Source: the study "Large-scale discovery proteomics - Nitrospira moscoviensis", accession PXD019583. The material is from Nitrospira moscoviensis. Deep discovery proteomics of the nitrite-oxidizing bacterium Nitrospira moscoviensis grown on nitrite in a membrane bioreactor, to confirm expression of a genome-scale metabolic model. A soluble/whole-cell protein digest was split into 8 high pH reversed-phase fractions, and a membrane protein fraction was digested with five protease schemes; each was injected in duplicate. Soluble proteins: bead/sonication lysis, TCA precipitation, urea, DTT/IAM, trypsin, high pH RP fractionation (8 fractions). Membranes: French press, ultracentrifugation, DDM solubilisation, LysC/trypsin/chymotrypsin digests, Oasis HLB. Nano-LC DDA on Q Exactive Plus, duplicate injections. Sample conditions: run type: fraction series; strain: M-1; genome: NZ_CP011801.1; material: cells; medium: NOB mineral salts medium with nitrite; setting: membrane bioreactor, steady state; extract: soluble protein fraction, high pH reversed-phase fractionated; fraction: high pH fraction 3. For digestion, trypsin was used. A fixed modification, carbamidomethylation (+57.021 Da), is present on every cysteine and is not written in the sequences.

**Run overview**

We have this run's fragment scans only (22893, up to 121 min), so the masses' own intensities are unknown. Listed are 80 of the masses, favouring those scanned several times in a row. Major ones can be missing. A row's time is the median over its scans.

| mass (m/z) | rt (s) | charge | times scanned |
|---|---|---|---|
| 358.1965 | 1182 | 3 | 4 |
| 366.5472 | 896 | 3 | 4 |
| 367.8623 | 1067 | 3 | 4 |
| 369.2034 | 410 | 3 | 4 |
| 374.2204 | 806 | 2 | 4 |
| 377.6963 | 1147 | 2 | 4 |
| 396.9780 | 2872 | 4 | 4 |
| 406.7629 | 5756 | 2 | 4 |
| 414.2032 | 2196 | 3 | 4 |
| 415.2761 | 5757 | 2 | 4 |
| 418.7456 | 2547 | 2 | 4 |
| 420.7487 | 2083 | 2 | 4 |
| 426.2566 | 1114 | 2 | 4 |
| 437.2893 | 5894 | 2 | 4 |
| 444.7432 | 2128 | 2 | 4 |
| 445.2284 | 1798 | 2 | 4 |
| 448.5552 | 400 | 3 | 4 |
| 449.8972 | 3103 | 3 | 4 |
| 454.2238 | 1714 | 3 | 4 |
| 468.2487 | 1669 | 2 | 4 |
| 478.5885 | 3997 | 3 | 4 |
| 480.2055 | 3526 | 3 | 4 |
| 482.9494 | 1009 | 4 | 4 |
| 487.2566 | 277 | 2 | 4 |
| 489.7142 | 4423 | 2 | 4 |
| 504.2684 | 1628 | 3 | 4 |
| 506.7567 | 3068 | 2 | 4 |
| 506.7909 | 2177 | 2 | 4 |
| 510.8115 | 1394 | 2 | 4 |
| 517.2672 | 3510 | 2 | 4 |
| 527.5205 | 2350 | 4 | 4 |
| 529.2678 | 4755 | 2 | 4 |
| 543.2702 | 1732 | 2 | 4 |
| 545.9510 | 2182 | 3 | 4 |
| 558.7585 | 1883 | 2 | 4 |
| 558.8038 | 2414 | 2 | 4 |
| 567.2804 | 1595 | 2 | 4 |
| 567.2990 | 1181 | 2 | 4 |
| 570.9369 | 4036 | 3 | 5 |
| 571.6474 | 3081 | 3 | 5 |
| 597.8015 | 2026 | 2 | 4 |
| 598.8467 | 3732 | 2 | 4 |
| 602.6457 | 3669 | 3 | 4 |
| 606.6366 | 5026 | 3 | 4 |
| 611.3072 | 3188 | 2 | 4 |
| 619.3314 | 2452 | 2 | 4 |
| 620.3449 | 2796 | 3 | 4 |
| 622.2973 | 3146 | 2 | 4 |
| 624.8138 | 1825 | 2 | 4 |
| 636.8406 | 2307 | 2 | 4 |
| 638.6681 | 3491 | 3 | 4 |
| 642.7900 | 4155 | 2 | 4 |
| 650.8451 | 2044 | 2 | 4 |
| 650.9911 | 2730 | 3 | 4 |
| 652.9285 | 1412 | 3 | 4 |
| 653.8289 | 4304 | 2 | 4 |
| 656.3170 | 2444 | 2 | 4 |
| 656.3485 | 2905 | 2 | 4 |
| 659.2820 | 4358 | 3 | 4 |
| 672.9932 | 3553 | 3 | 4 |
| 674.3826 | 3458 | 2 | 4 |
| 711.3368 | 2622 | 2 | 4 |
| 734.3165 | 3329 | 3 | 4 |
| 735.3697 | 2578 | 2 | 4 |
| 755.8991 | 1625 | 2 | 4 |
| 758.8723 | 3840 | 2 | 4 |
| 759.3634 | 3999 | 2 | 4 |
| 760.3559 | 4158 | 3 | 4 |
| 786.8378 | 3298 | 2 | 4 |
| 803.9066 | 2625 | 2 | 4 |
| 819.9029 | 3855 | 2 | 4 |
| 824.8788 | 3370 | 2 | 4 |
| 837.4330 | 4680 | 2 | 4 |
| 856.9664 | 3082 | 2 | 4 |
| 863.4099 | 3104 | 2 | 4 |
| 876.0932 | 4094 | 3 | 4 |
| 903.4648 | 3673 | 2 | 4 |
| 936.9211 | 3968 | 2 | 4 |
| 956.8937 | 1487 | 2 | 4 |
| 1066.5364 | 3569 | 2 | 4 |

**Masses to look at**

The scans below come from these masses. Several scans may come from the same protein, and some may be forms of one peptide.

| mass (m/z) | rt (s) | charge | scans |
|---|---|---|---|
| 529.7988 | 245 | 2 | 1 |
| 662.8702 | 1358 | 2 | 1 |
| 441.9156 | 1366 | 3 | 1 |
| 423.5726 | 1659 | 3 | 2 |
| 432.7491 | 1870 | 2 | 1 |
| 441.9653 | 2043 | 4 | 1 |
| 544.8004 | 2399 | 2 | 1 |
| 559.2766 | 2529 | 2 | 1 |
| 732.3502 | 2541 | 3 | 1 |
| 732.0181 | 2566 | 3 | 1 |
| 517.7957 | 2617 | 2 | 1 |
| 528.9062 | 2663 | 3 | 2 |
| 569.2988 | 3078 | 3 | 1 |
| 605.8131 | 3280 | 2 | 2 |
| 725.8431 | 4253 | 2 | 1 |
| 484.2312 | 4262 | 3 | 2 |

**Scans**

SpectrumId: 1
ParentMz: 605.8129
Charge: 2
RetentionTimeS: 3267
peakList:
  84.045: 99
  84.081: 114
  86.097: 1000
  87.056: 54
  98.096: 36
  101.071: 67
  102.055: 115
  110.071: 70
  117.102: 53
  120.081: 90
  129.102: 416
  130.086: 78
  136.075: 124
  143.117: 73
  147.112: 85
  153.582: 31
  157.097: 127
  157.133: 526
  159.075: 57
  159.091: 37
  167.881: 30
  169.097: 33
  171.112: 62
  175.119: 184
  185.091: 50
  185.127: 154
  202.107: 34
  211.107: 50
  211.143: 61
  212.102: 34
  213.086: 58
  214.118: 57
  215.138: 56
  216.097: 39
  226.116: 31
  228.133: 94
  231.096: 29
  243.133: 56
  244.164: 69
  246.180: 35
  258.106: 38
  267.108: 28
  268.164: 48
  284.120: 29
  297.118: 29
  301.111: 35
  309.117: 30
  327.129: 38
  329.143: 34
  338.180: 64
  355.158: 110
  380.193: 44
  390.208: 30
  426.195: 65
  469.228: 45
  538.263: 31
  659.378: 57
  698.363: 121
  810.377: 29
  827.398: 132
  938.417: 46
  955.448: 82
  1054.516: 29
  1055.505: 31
Peaks accounted for: y1 175.12; y2 338.18; y5 698.36; y6 827.40; y7 955.45; y8 1054.52; b2 157.10; y6-NH3 810.38; y7-NH3 938.42; y7-H2O^2 469.23; a2 129.10; immonium E-H2O 84.05; immonium N 87.06; immonium Q 101.07; immonium E 102.06; immonium F 120.08; immonium Y 136.08
Putative peptide: GVVQEFNVYR
Confidence: confident, 99%
Other possibilities: none close

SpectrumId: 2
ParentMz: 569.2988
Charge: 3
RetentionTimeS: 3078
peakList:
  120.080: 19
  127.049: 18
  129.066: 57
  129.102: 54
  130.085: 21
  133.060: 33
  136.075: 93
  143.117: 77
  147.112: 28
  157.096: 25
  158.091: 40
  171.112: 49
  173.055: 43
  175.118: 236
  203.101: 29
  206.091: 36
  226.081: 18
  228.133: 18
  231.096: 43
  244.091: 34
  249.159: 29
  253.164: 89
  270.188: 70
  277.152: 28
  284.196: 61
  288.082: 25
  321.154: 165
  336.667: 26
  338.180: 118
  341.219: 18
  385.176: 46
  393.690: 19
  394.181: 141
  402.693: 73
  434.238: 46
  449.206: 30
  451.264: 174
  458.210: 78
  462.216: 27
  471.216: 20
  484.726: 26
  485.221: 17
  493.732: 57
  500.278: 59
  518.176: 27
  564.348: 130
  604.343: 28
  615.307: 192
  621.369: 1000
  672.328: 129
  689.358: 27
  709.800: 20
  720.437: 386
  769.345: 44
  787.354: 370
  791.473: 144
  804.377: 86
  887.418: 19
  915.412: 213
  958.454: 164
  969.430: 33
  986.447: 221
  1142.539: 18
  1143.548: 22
Peaks accounted for: y1 175.12; y2 338.18; y3 451.26; y4 564.35; y5 621.37; y6 720.44; y7 791.47; b2 270.19; b4 500.28; b5 615.31; b6 672.33; b6^2 336.67; b7 787.35; b7^2 394.18; b8 915.41; b8^2 458.21; b9 986.45; b9^2 493.73; b11 1142.54; y1-NH3 158.09; y2-NH3 321.15; y3-NH3 434.24; y5-NH3 604.34; b2-NH3 253.16; b7-H2O 769.35; b7-H2O^2 385.18; b8-H2O^2 449.21; b9-NH3 969.43; b9-H2O^2 484.73; a8 887.42; a9 958.45; int VG-CO 129.10; int AV-CO 143.12; int VG 157.10; int AV 171.11; int DG 173.06; int TE-CO 203.10; int AVG 228.13; int TE 231.10; int DQ 244.09; int IY-CO 249.16; int IY 277.15; int GLI 284.20; int DGD 288.08; int AVGL 341.22; immonium Y 136.08; b11 isotope 1143.55
Putative peptide: LRTEDGDQAVGLIYR
Confidence: confident, 99%
Other possibilities: none close

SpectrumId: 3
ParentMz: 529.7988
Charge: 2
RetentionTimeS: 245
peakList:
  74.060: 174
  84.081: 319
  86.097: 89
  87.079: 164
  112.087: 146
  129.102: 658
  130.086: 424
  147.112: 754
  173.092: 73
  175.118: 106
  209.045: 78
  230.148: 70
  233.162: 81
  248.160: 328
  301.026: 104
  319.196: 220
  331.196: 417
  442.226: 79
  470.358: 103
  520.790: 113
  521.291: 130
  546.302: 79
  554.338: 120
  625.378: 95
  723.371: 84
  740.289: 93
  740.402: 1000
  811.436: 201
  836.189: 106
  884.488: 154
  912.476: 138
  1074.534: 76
Peaks accounted for: y1 147.11; y2 248.16; y3 319.20; b6 554.34; b7 625.38; b8 740.40; b9 811.44; y1-H2O 129.10; y1-NH3 130.09; y2-H2O 230.15; y10-H2O 884.49; b8-NH3 723.37; prec-H2O^2 520.79; prec-NH3^2 521.29; int AT 173.09; immonium T 74.06; immonium K-NH3 84.08; immonium R-NH3 112.09
Putative peptide: RVVAAGADATK
Confidence: confident, 99%
Other possibilities: none close

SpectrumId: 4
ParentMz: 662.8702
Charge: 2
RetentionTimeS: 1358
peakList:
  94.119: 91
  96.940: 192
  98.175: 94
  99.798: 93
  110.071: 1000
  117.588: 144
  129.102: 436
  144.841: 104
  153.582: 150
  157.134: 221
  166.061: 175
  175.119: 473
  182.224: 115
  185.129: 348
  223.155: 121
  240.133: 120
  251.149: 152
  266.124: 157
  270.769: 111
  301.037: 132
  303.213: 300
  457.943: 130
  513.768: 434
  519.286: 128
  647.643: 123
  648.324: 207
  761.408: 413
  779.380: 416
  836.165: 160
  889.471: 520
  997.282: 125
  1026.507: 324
Peaks accounted for: y1 175.12; y2 303.21; y4 519.29; y5 648.32; y6 761.41; y7 889.47; y8^2 513.77; b2 185.13; a2 157.13; int IH-CO 223.16; int IH 251.15; int HQ 266.12; immonium H 110.07
Putative peptide: ALIHQLESEKR at M+1
Confidence: confident, 99%
Other possibilities: none close

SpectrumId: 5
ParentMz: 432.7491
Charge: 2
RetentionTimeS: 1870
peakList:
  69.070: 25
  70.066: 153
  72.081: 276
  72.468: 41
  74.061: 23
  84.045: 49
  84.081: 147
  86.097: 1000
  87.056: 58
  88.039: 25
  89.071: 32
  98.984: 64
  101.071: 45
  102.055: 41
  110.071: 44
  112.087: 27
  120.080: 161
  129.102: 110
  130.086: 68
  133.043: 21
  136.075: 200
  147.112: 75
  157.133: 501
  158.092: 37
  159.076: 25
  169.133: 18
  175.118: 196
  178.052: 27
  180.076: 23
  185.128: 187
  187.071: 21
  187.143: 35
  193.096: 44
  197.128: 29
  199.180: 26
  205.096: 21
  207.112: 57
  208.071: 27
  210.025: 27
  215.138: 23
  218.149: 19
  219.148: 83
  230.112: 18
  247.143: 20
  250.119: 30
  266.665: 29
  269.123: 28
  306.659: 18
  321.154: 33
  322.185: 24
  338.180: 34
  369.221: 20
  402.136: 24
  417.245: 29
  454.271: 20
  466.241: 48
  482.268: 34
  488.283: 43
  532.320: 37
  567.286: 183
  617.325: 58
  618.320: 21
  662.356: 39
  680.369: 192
Peaks accounted for: y1 175.12; y2 338.18; y3 466.24; y4 567.29; y5 680.37; b2 185.13; y1-NH3 158.09; y2-NH3 321.15; y5-H2O 662.36; a2 157.13; int LT-CO 187.14; int LT-H2O 197.13; int LT 215.14; int TQ 230.11; immonium T 74.06; immonium Q-NH3 84.05; immonium L/I 86.10; immonium Q 101.07; immonium R-NH3 112.09; immonium Y 136.08
Putative peptide: ALLTQYR
Confidence: confident, 99%
Other possibilities: none close

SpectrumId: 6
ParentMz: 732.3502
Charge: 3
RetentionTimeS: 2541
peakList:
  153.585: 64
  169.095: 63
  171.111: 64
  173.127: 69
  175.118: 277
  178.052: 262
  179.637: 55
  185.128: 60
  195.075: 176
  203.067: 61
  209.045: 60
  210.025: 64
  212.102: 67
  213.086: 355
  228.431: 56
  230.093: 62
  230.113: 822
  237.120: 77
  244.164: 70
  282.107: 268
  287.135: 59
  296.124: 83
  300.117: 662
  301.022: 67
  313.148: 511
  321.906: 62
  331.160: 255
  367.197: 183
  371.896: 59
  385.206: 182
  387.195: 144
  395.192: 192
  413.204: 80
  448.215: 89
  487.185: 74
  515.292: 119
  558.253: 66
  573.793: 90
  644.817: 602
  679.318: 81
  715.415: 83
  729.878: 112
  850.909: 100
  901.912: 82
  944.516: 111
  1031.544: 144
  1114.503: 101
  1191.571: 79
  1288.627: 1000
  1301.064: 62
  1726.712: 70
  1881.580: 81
Peaks accounted for: y1 175.12; y3 387.20; y4 515.29; y9 944.52; y10 1031.54; y11 1191.57; y12 1288.63; y12^2 644.82; y16^2 850.91; b2 230.11; b3 331.16; b2-H2O 212.10; b2-NH3 213.09; b3-H2O 313.15; int DS 203.07; int PDS-H2O 282.11; int PDS 300.12; int PDSI 413.20
Putative peptide: TQTYPDSIPCSGTATVKPDR at M+1
Confidence: confident, 99%
Other possibilities: none close

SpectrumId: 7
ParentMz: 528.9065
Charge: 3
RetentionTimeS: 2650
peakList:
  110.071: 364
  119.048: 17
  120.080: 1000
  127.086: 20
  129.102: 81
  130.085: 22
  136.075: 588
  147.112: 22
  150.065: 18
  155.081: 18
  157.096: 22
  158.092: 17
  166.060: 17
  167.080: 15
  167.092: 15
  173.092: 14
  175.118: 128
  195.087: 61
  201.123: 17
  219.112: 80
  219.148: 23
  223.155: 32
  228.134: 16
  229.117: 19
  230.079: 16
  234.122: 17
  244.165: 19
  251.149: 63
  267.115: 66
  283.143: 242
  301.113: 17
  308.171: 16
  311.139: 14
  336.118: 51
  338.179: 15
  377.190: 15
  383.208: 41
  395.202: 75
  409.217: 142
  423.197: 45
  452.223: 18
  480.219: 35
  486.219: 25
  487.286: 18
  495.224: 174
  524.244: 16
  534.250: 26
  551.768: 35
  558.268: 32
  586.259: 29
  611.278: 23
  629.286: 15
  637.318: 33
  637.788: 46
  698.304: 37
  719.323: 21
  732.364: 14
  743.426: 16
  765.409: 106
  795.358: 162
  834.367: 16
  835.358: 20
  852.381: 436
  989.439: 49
Peaks accounted for: y1 175.12; y2 338.18; y3 409.22; y4 524.24; y5 611.28; y6 698.30; y7 795.36; y8 852.38; y9 989.44; y9^2 495.22; y10^2 551.77; y12^2 637.79; y13^2 719.32; b2 311.14; y1-NH3 158.09; y8-H2O 834.37; y8-NH3 835.36; y9-H2O^2 486.22; a2 283.14; int GP-CO 127.09; int GP 155.08; int HG-CO 167.09; int HG 195.09; int DL-CO 201.12; int LH-CO 223.16; int DL 229.12; int LH 251.15; int LHG 308.17; int YGD 336.12; int GDLH 423.20; immonium H 110.07; immonium F 120.08; immonium Y 136.08
Putative peptide: FYGDLHGPSSDAYR
Confidence: confident, 99%
Other possibilities: none close

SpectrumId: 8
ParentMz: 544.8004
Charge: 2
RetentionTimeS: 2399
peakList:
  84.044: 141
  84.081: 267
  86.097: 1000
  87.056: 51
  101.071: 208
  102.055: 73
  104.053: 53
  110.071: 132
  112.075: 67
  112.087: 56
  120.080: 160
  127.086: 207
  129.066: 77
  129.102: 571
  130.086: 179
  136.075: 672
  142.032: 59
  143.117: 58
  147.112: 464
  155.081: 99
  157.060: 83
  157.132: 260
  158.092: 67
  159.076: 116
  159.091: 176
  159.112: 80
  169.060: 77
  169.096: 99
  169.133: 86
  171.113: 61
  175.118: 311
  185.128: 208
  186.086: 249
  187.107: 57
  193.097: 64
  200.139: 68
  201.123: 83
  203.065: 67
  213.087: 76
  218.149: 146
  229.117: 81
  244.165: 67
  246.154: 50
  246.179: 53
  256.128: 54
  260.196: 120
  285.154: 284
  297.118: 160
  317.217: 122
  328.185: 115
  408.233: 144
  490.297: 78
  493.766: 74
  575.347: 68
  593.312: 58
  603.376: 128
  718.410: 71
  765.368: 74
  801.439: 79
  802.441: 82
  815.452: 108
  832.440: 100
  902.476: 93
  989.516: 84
Peaks accounted for: y1 175.12; y4 490.30; y5 603.38; y6 718.41; y7 815.45; y7^2 408.23; y9 989.52; b2 187.11; y1-NH3 158.09; b2-H2O 169.10; b3-H2O 256.13; a2 159.11; immonium L/I 86.10; immonium R-NH3 112.09
Putative peptide: VSSPDLTLTR
Confidence: confident, 99%
Other possibilities: none close

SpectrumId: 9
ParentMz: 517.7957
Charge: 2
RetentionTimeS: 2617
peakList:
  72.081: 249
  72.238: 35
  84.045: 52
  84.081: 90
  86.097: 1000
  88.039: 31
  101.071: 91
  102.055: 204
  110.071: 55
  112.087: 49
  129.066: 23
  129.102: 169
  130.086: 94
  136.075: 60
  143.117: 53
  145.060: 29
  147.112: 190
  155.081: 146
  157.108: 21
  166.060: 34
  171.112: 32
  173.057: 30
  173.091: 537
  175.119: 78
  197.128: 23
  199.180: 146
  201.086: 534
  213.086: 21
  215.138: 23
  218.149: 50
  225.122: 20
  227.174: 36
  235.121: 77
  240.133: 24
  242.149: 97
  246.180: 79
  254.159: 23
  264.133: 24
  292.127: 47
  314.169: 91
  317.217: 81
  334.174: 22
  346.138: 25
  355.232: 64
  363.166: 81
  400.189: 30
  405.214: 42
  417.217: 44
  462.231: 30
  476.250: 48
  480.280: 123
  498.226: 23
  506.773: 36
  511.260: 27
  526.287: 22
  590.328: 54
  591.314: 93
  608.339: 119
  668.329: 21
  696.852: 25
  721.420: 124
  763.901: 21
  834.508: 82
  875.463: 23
Peaks accounted for: y1 147.11; y2 246.18; y3 317.22; y4 480.28; y5 608.34; y6 721.42; y7 834.51; b2 201.09; b3 314.17; y1-H2O 129.10; y1-NH3 130.09; y5-NH3 591.31; a2 173.09; int AV-CO 143.12; int AV 171.11; int LI-CO 199.18; int LI 227.17; int IQ 242.15; int QY-CO 264.13; int QY 292.13; int YAV 334.17; int LIQ 355.23; int QYA 363.17; int IQY 405.21; int QYAV 462.23; int IQYA 476.25; immonium V 72.08; immonium E-H2O 84.05; immonium K-NH3 84.08; immonium L/I 86.10; immonium Q 101.07; immonium E 102.06; immonium Y 136.08
Putative peptide: AELIQYAVK
Confidence: confident, 99%
Other possibilities: none close

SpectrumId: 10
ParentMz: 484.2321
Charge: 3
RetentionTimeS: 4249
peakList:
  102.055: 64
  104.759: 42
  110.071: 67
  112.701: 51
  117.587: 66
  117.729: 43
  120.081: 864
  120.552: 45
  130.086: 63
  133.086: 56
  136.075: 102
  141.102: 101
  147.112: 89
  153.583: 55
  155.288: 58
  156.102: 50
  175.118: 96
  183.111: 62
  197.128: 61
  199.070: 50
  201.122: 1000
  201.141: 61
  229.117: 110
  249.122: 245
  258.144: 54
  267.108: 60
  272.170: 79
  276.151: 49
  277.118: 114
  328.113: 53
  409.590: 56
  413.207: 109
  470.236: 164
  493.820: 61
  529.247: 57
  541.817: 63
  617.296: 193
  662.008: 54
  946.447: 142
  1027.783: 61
Peaks accounted for: y1 147.11; y2 276.15; y3 413.21; y4 470.24; y5 617.30; y8 946.45; b2 229.12; y1-NH3 130.09; y2-H2O 258.14; y9-H2O^2 529.25; a2 201.12; int HE 267.11; immonium E 102.06; immonium H 110.07; immonium F 120.08
Putative peptide: DLFESELFGHEK
Confidence: confident, 99%
Other possibilities: none close

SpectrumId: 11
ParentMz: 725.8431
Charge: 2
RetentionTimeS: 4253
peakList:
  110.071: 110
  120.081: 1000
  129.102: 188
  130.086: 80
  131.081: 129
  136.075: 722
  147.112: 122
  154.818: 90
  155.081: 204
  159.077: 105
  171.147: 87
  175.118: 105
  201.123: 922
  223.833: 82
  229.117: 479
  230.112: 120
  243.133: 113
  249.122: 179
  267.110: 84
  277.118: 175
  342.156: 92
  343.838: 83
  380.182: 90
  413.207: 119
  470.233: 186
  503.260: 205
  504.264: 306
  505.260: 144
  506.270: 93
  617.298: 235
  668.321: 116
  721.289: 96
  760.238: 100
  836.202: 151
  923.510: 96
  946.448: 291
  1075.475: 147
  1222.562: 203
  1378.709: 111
Same neutral mass as scan 10, in a different charge state and at about the same time. Shared peaks include that scan's b2, y1, y3, y4, y5 and y8.
Peaks accounted for: y1 147.11; y3 413.21; y4 470.23; y5 617.30; y8 946.45; y9 1075.48; y10 1222.56; y11^2 668.32; b2 229.12; b6 721.29; y1-H2O 129.10; y1-NH3 130.09; a2 201.12; int EL 243.13; int FE-CO 249.12; int FE 277.12; immonium H 110.07; immonium F 120.08
Putative peptide: DLFESELFGHEK
Confidence: confident, 99%
Other possibilities: none close

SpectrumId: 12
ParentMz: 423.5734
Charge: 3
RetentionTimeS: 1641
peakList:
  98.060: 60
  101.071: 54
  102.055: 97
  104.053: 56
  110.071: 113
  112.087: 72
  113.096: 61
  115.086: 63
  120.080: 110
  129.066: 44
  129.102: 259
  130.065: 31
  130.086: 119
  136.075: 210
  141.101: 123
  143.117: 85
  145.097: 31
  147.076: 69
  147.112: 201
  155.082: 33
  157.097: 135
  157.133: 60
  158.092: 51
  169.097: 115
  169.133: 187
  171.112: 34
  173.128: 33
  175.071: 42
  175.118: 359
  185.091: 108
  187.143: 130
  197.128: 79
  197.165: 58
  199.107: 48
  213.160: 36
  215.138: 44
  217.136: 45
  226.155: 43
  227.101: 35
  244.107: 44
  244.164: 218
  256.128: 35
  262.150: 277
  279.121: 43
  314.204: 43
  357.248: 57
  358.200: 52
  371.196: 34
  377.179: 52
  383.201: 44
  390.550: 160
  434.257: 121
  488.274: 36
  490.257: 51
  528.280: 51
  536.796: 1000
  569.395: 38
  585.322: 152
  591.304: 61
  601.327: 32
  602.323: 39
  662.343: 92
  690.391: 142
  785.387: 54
Peaks accounted for: y1 175.12; y6 690.39; y8^2 488.27; y9^2 536.80; y9^3 358.20; y10^2 585.32; y10^3 390.55; b2 197.13; y1-NH3 158.09; y9-NH3^2 528.28; a2 169.13; int PER 383.20; immonium E 102.06; immonium R-NH3 112.09; immonium Y 136.08
Putative peptide: VPPERPAYAIR
Confidence: confident, 99%
Other possibilities: none close

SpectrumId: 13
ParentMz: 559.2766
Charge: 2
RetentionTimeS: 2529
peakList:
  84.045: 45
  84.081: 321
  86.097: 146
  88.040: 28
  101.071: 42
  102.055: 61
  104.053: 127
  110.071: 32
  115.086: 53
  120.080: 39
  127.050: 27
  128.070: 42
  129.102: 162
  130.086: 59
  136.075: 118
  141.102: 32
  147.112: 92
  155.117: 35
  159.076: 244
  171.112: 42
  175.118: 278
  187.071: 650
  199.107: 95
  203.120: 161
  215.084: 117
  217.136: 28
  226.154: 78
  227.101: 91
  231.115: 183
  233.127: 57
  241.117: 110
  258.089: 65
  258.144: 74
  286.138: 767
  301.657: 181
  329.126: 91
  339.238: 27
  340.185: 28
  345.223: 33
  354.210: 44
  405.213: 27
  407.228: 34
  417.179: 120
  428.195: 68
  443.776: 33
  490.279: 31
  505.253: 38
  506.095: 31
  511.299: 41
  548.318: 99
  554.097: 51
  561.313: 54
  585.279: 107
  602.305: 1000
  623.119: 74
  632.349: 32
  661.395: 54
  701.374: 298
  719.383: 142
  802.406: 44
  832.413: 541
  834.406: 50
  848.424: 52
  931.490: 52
Peaks accounted for: y1 175.12; y3 345.22; y4 505.25; y5 602.31; y5^2 301.66; y6 701.37; y7 832.41; y8 931.49; b2 187.07; b3 286.14; b4 417.18; y5-NH3 585.28; a1 88.04; a2 159.08; a3 258.14; int AV 171.11; int VM-CO 203.12; int VM 231.12; int PC 258.09; int PCA 329.13; int VPCA 428.20; immonium M 104.05
Putative peptide: DAVMVPCAVR
Confidence: confident, 99%
Other possibilities: none close

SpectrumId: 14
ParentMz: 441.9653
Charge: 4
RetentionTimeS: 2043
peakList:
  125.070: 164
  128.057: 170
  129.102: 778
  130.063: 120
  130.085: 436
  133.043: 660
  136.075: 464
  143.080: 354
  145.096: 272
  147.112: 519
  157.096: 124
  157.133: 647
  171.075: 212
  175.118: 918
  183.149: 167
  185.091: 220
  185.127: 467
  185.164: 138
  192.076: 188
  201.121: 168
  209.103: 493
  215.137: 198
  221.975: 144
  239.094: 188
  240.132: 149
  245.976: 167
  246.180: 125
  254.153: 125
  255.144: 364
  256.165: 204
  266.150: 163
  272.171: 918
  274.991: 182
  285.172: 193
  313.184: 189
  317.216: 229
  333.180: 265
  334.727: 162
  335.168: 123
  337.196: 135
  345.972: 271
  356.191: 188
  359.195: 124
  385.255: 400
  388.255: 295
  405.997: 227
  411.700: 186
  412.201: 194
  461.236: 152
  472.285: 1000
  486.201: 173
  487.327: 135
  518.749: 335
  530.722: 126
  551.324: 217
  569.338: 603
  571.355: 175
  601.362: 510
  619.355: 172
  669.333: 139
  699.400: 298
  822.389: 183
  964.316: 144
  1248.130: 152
Peaks accounted for: y1 175.12; y2 272.17; y3 385.26; y4 472.29; y5 569.34; y5^2 285.17; b2 209.10; b3 337.20; b7 822.39; b7^2 411.70; b8^2 461.24; b9^2 518.75; y2-NH3 255.14; y5-H2O 551.32; int PCVE 486.20; immonium C(cam) 133.04; b7^2 isotope 412.20
Putative peptide: AHKPCVEVDCPSIPR
Confidence: confident, 99%
Other possibilities: none close

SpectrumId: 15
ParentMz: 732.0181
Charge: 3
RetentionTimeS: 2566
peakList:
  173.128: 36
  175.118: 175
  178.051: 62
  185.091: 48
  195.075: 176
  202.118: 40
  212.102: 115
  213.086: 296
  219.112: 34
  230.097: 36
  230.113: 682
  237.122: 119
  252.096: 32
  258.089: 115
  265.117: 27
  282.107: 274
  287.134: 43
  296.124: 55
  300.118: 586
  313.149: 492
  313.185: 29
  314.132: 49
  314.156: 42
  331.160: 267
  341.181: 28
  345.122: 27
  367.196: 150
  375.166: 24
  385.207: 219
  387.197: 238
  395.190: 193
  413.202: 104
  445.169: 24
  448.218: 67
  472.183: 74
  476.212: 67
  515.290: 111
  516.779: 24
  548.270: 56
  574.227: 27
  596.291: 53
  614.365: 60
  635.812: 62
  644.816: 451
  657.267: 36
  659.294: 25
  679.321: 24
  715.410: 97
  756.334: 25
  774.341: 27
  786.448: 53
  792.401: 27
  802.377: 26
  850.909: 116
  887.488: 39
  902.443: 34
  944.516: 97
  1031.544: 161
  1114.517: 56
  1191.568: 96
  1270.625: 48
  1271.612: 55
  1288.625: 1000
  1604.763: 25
Peaks accounted for: y1 175.12; y3 387.20; y4 515.29; y5 614.37; y6 715.41; y7 786.45; y8 887.49; y9 944.52; y10 1031.54; y11 1191.57; y11^2 596.29; y12 1288.63; y12^2 644.82; y15^2 802.38; y16^2 850.91; b2 230.11; b3 331.16; y7-NH3^2 385.21; y12-H2O 1270.63; y12-NH3 1271.61; y12-H2O^2 635.81; b2-H2O 212.10; b2-NH3 213.09; b3-H2O 313.15; b3-NH3 314.13; b4-H2O 476.21; a2 202.12; int PC-CO 230.10; int TY-CO 237.12; int PC 258.09; int TY 265.12; int PDS-H2O 282.11; int PDS 300.12; int KPD 341.18; int PCS 345.12; int PDSI 413.20; int PCSGTA 574.23
Putative peptide: TQTYPDSIPCSGTATVKPDR
Confidence: confident, 99%
Other possibilities: none close

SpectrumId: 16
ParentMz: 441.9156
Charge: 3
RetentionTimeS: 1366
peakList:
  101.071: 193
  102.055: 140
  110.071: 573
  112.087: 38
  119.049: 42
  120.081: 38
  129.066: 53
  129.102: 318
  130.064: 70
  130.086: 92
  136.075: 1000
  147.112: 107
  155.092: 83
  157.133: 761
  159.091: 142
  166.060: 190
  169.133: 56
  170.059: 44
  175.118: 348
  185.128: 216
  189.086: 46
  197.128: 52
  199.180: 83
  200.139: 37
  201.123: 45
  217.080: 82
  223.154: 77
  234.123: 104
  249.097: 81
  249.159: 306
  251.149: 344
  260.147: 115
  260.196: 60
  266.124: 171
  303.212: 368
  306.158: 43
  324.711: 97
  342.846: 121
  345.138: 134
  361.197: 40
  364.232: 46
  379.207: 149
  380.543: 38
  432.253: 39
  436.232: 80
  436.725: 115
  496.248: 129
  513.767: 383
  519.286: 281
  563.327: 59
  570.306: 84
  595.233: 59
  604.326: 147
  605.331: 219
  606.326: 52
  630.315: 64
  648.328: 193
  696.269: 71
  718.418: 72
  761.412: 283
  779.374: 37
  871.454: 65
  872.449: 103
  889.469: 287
Peaks accounted for: y1 175.12; y2 303.21; y3 432.25; y4 519.29; y4^2 260.15; y5 648.33; y6 761.41; y7 889.47; y8^2 513.77; y8^3 342.85; y9^2 570.31; y9^3 380.54; b2 185.13; b5 563.33; y5-H2O 630.32; y7-H2O 871.45; y7-NH3 872.45; y7-H2O^2 436.23; y7-NH3^2 436.73; a2 157.13; int ES-CO 189.09; int ES 217.08; int IH-CO 223.15; int IH 251.15; int HQ 266.12; int LIH 364.23; int IHQ 379.21; immonium Q 101.07; immonium E 102.06; immonium H 110.07; immonium R-NH3 112.09
Putative peptide: ALIHQLESEKR
Confidence: confident, 99%
Other possibilities: none close

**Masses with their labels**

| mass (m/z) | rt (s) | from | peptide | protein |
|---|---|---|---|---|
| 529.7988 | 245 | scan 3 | RVVAAGADATK | CBS domain-containing protein (A0A0K2GB69) |
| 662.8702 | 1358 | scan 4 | ALIHQLESEKR at M+1 | Alpha,alpha-trehalose-phosphate synthase (UDP-forming) (A0A0K2GE99) |
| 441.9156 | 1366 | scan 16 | ALIHQLESEKR | Alpha,alpha-trehalose-phosphate synthase (UDP-forming) (A0A0K2GE99) |
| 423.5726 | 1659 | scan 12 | VPPERPAYAIR | Alpha,alpha-trehalose-phosphate synthase (UDP-forming) (A0A0K2GE99) |
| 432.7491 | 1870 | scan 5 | ALLTQYR | Sigma-54 dependent transcriptional regulator (A0A0K2GG98) |
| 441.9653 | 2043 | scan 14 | AHKPCVEVDCPSIPR | Sigma-54 dependent transcriptional regulator (A0A0K2GG98) |
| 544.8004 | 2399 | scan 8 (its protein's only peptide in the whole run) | VSSPDLTLTR | Putative Competence protein ComEC/Rec2 related protein (A0A0K2GB82) (rests on one peptide) |
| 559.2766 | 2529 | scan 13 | DAVMVPCAVR | Glutathionylspermidine synthase pre-ATP-grasp-like domain-containing protein (A0A0K2GHR0) |
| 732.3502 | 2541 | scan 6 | TQTYPDSIPCSGTATVKPDR at M+1 | Alpha,alpha-trehalose-phosphate synthase (UDP-forming) (A0A0K2GE99) |
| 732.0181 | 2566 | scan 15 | TQTYPDSIPCSGTATVKPDR | Alpha,alpha-trehalose-phosphate synthase (UDP-forming) (A0A0K2GE99) |
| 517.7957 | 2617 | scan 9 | AELIQYAVK | Glutathionylspermidine synthase pre-ATP-grasp-like domain-containing protein (A0A0K2GHR0) |
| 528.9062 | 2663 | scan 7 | FYGDLHGPSSDAYR | Glutathionylspermidine synthase pre-ATP-grasp-like domain-containing protein (A0A0K2GHR0) |
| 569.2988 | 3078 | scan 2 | LRTEDGDQAVGLIYR | Glutathionylspermidine synthase pre-ATP-grasp-like domain-containing protein (A0A0K2GHR0) |
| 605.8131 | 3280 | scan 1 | GVVQEFNVYR | Alpha,alpha-trehalose-phosphate synthase (UDP-forming) (A0A0K2GE99) |
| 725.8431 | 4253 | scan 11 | DLFESELFGHEK | Sigma-54 dependent transcriptional regulator (A0A0K2GG98) |
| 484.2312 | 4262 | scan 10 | DLFESELFGHEK | Sigma-54 dependent transcriptional regulator (A0A0K2GG98) |

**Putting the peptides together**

- Scans 1, 4, 6, 12, 15 and 16: 4 peptides of Alpha,alpha-trehalose-phosphate synthase (UDP-forming) (NITMOv2_2494, A0A0K2GE99). These scans cover residues 94-113, 222-232, 322-332 and 705-714 of its 749 residues.
- Scans 2, 7, 9 and 13: 4 peptides of Glutathionylspermidine synthase pre-ATP-grasp-like domain-containing protein (NITMOv2_4077, A0A0K2GHR0). These scans cover residues 159-172, 245-259, 272-280 and 480-489 of its 491 residues.
- Scans 5, 10, 11 and 14: 3 peptides of Sigma-54 dependent transcriptional regulator (NITMOv2_3257, A0A0K2GG98). These scans cover residues 192-218 and 350-356 of its 467 residues.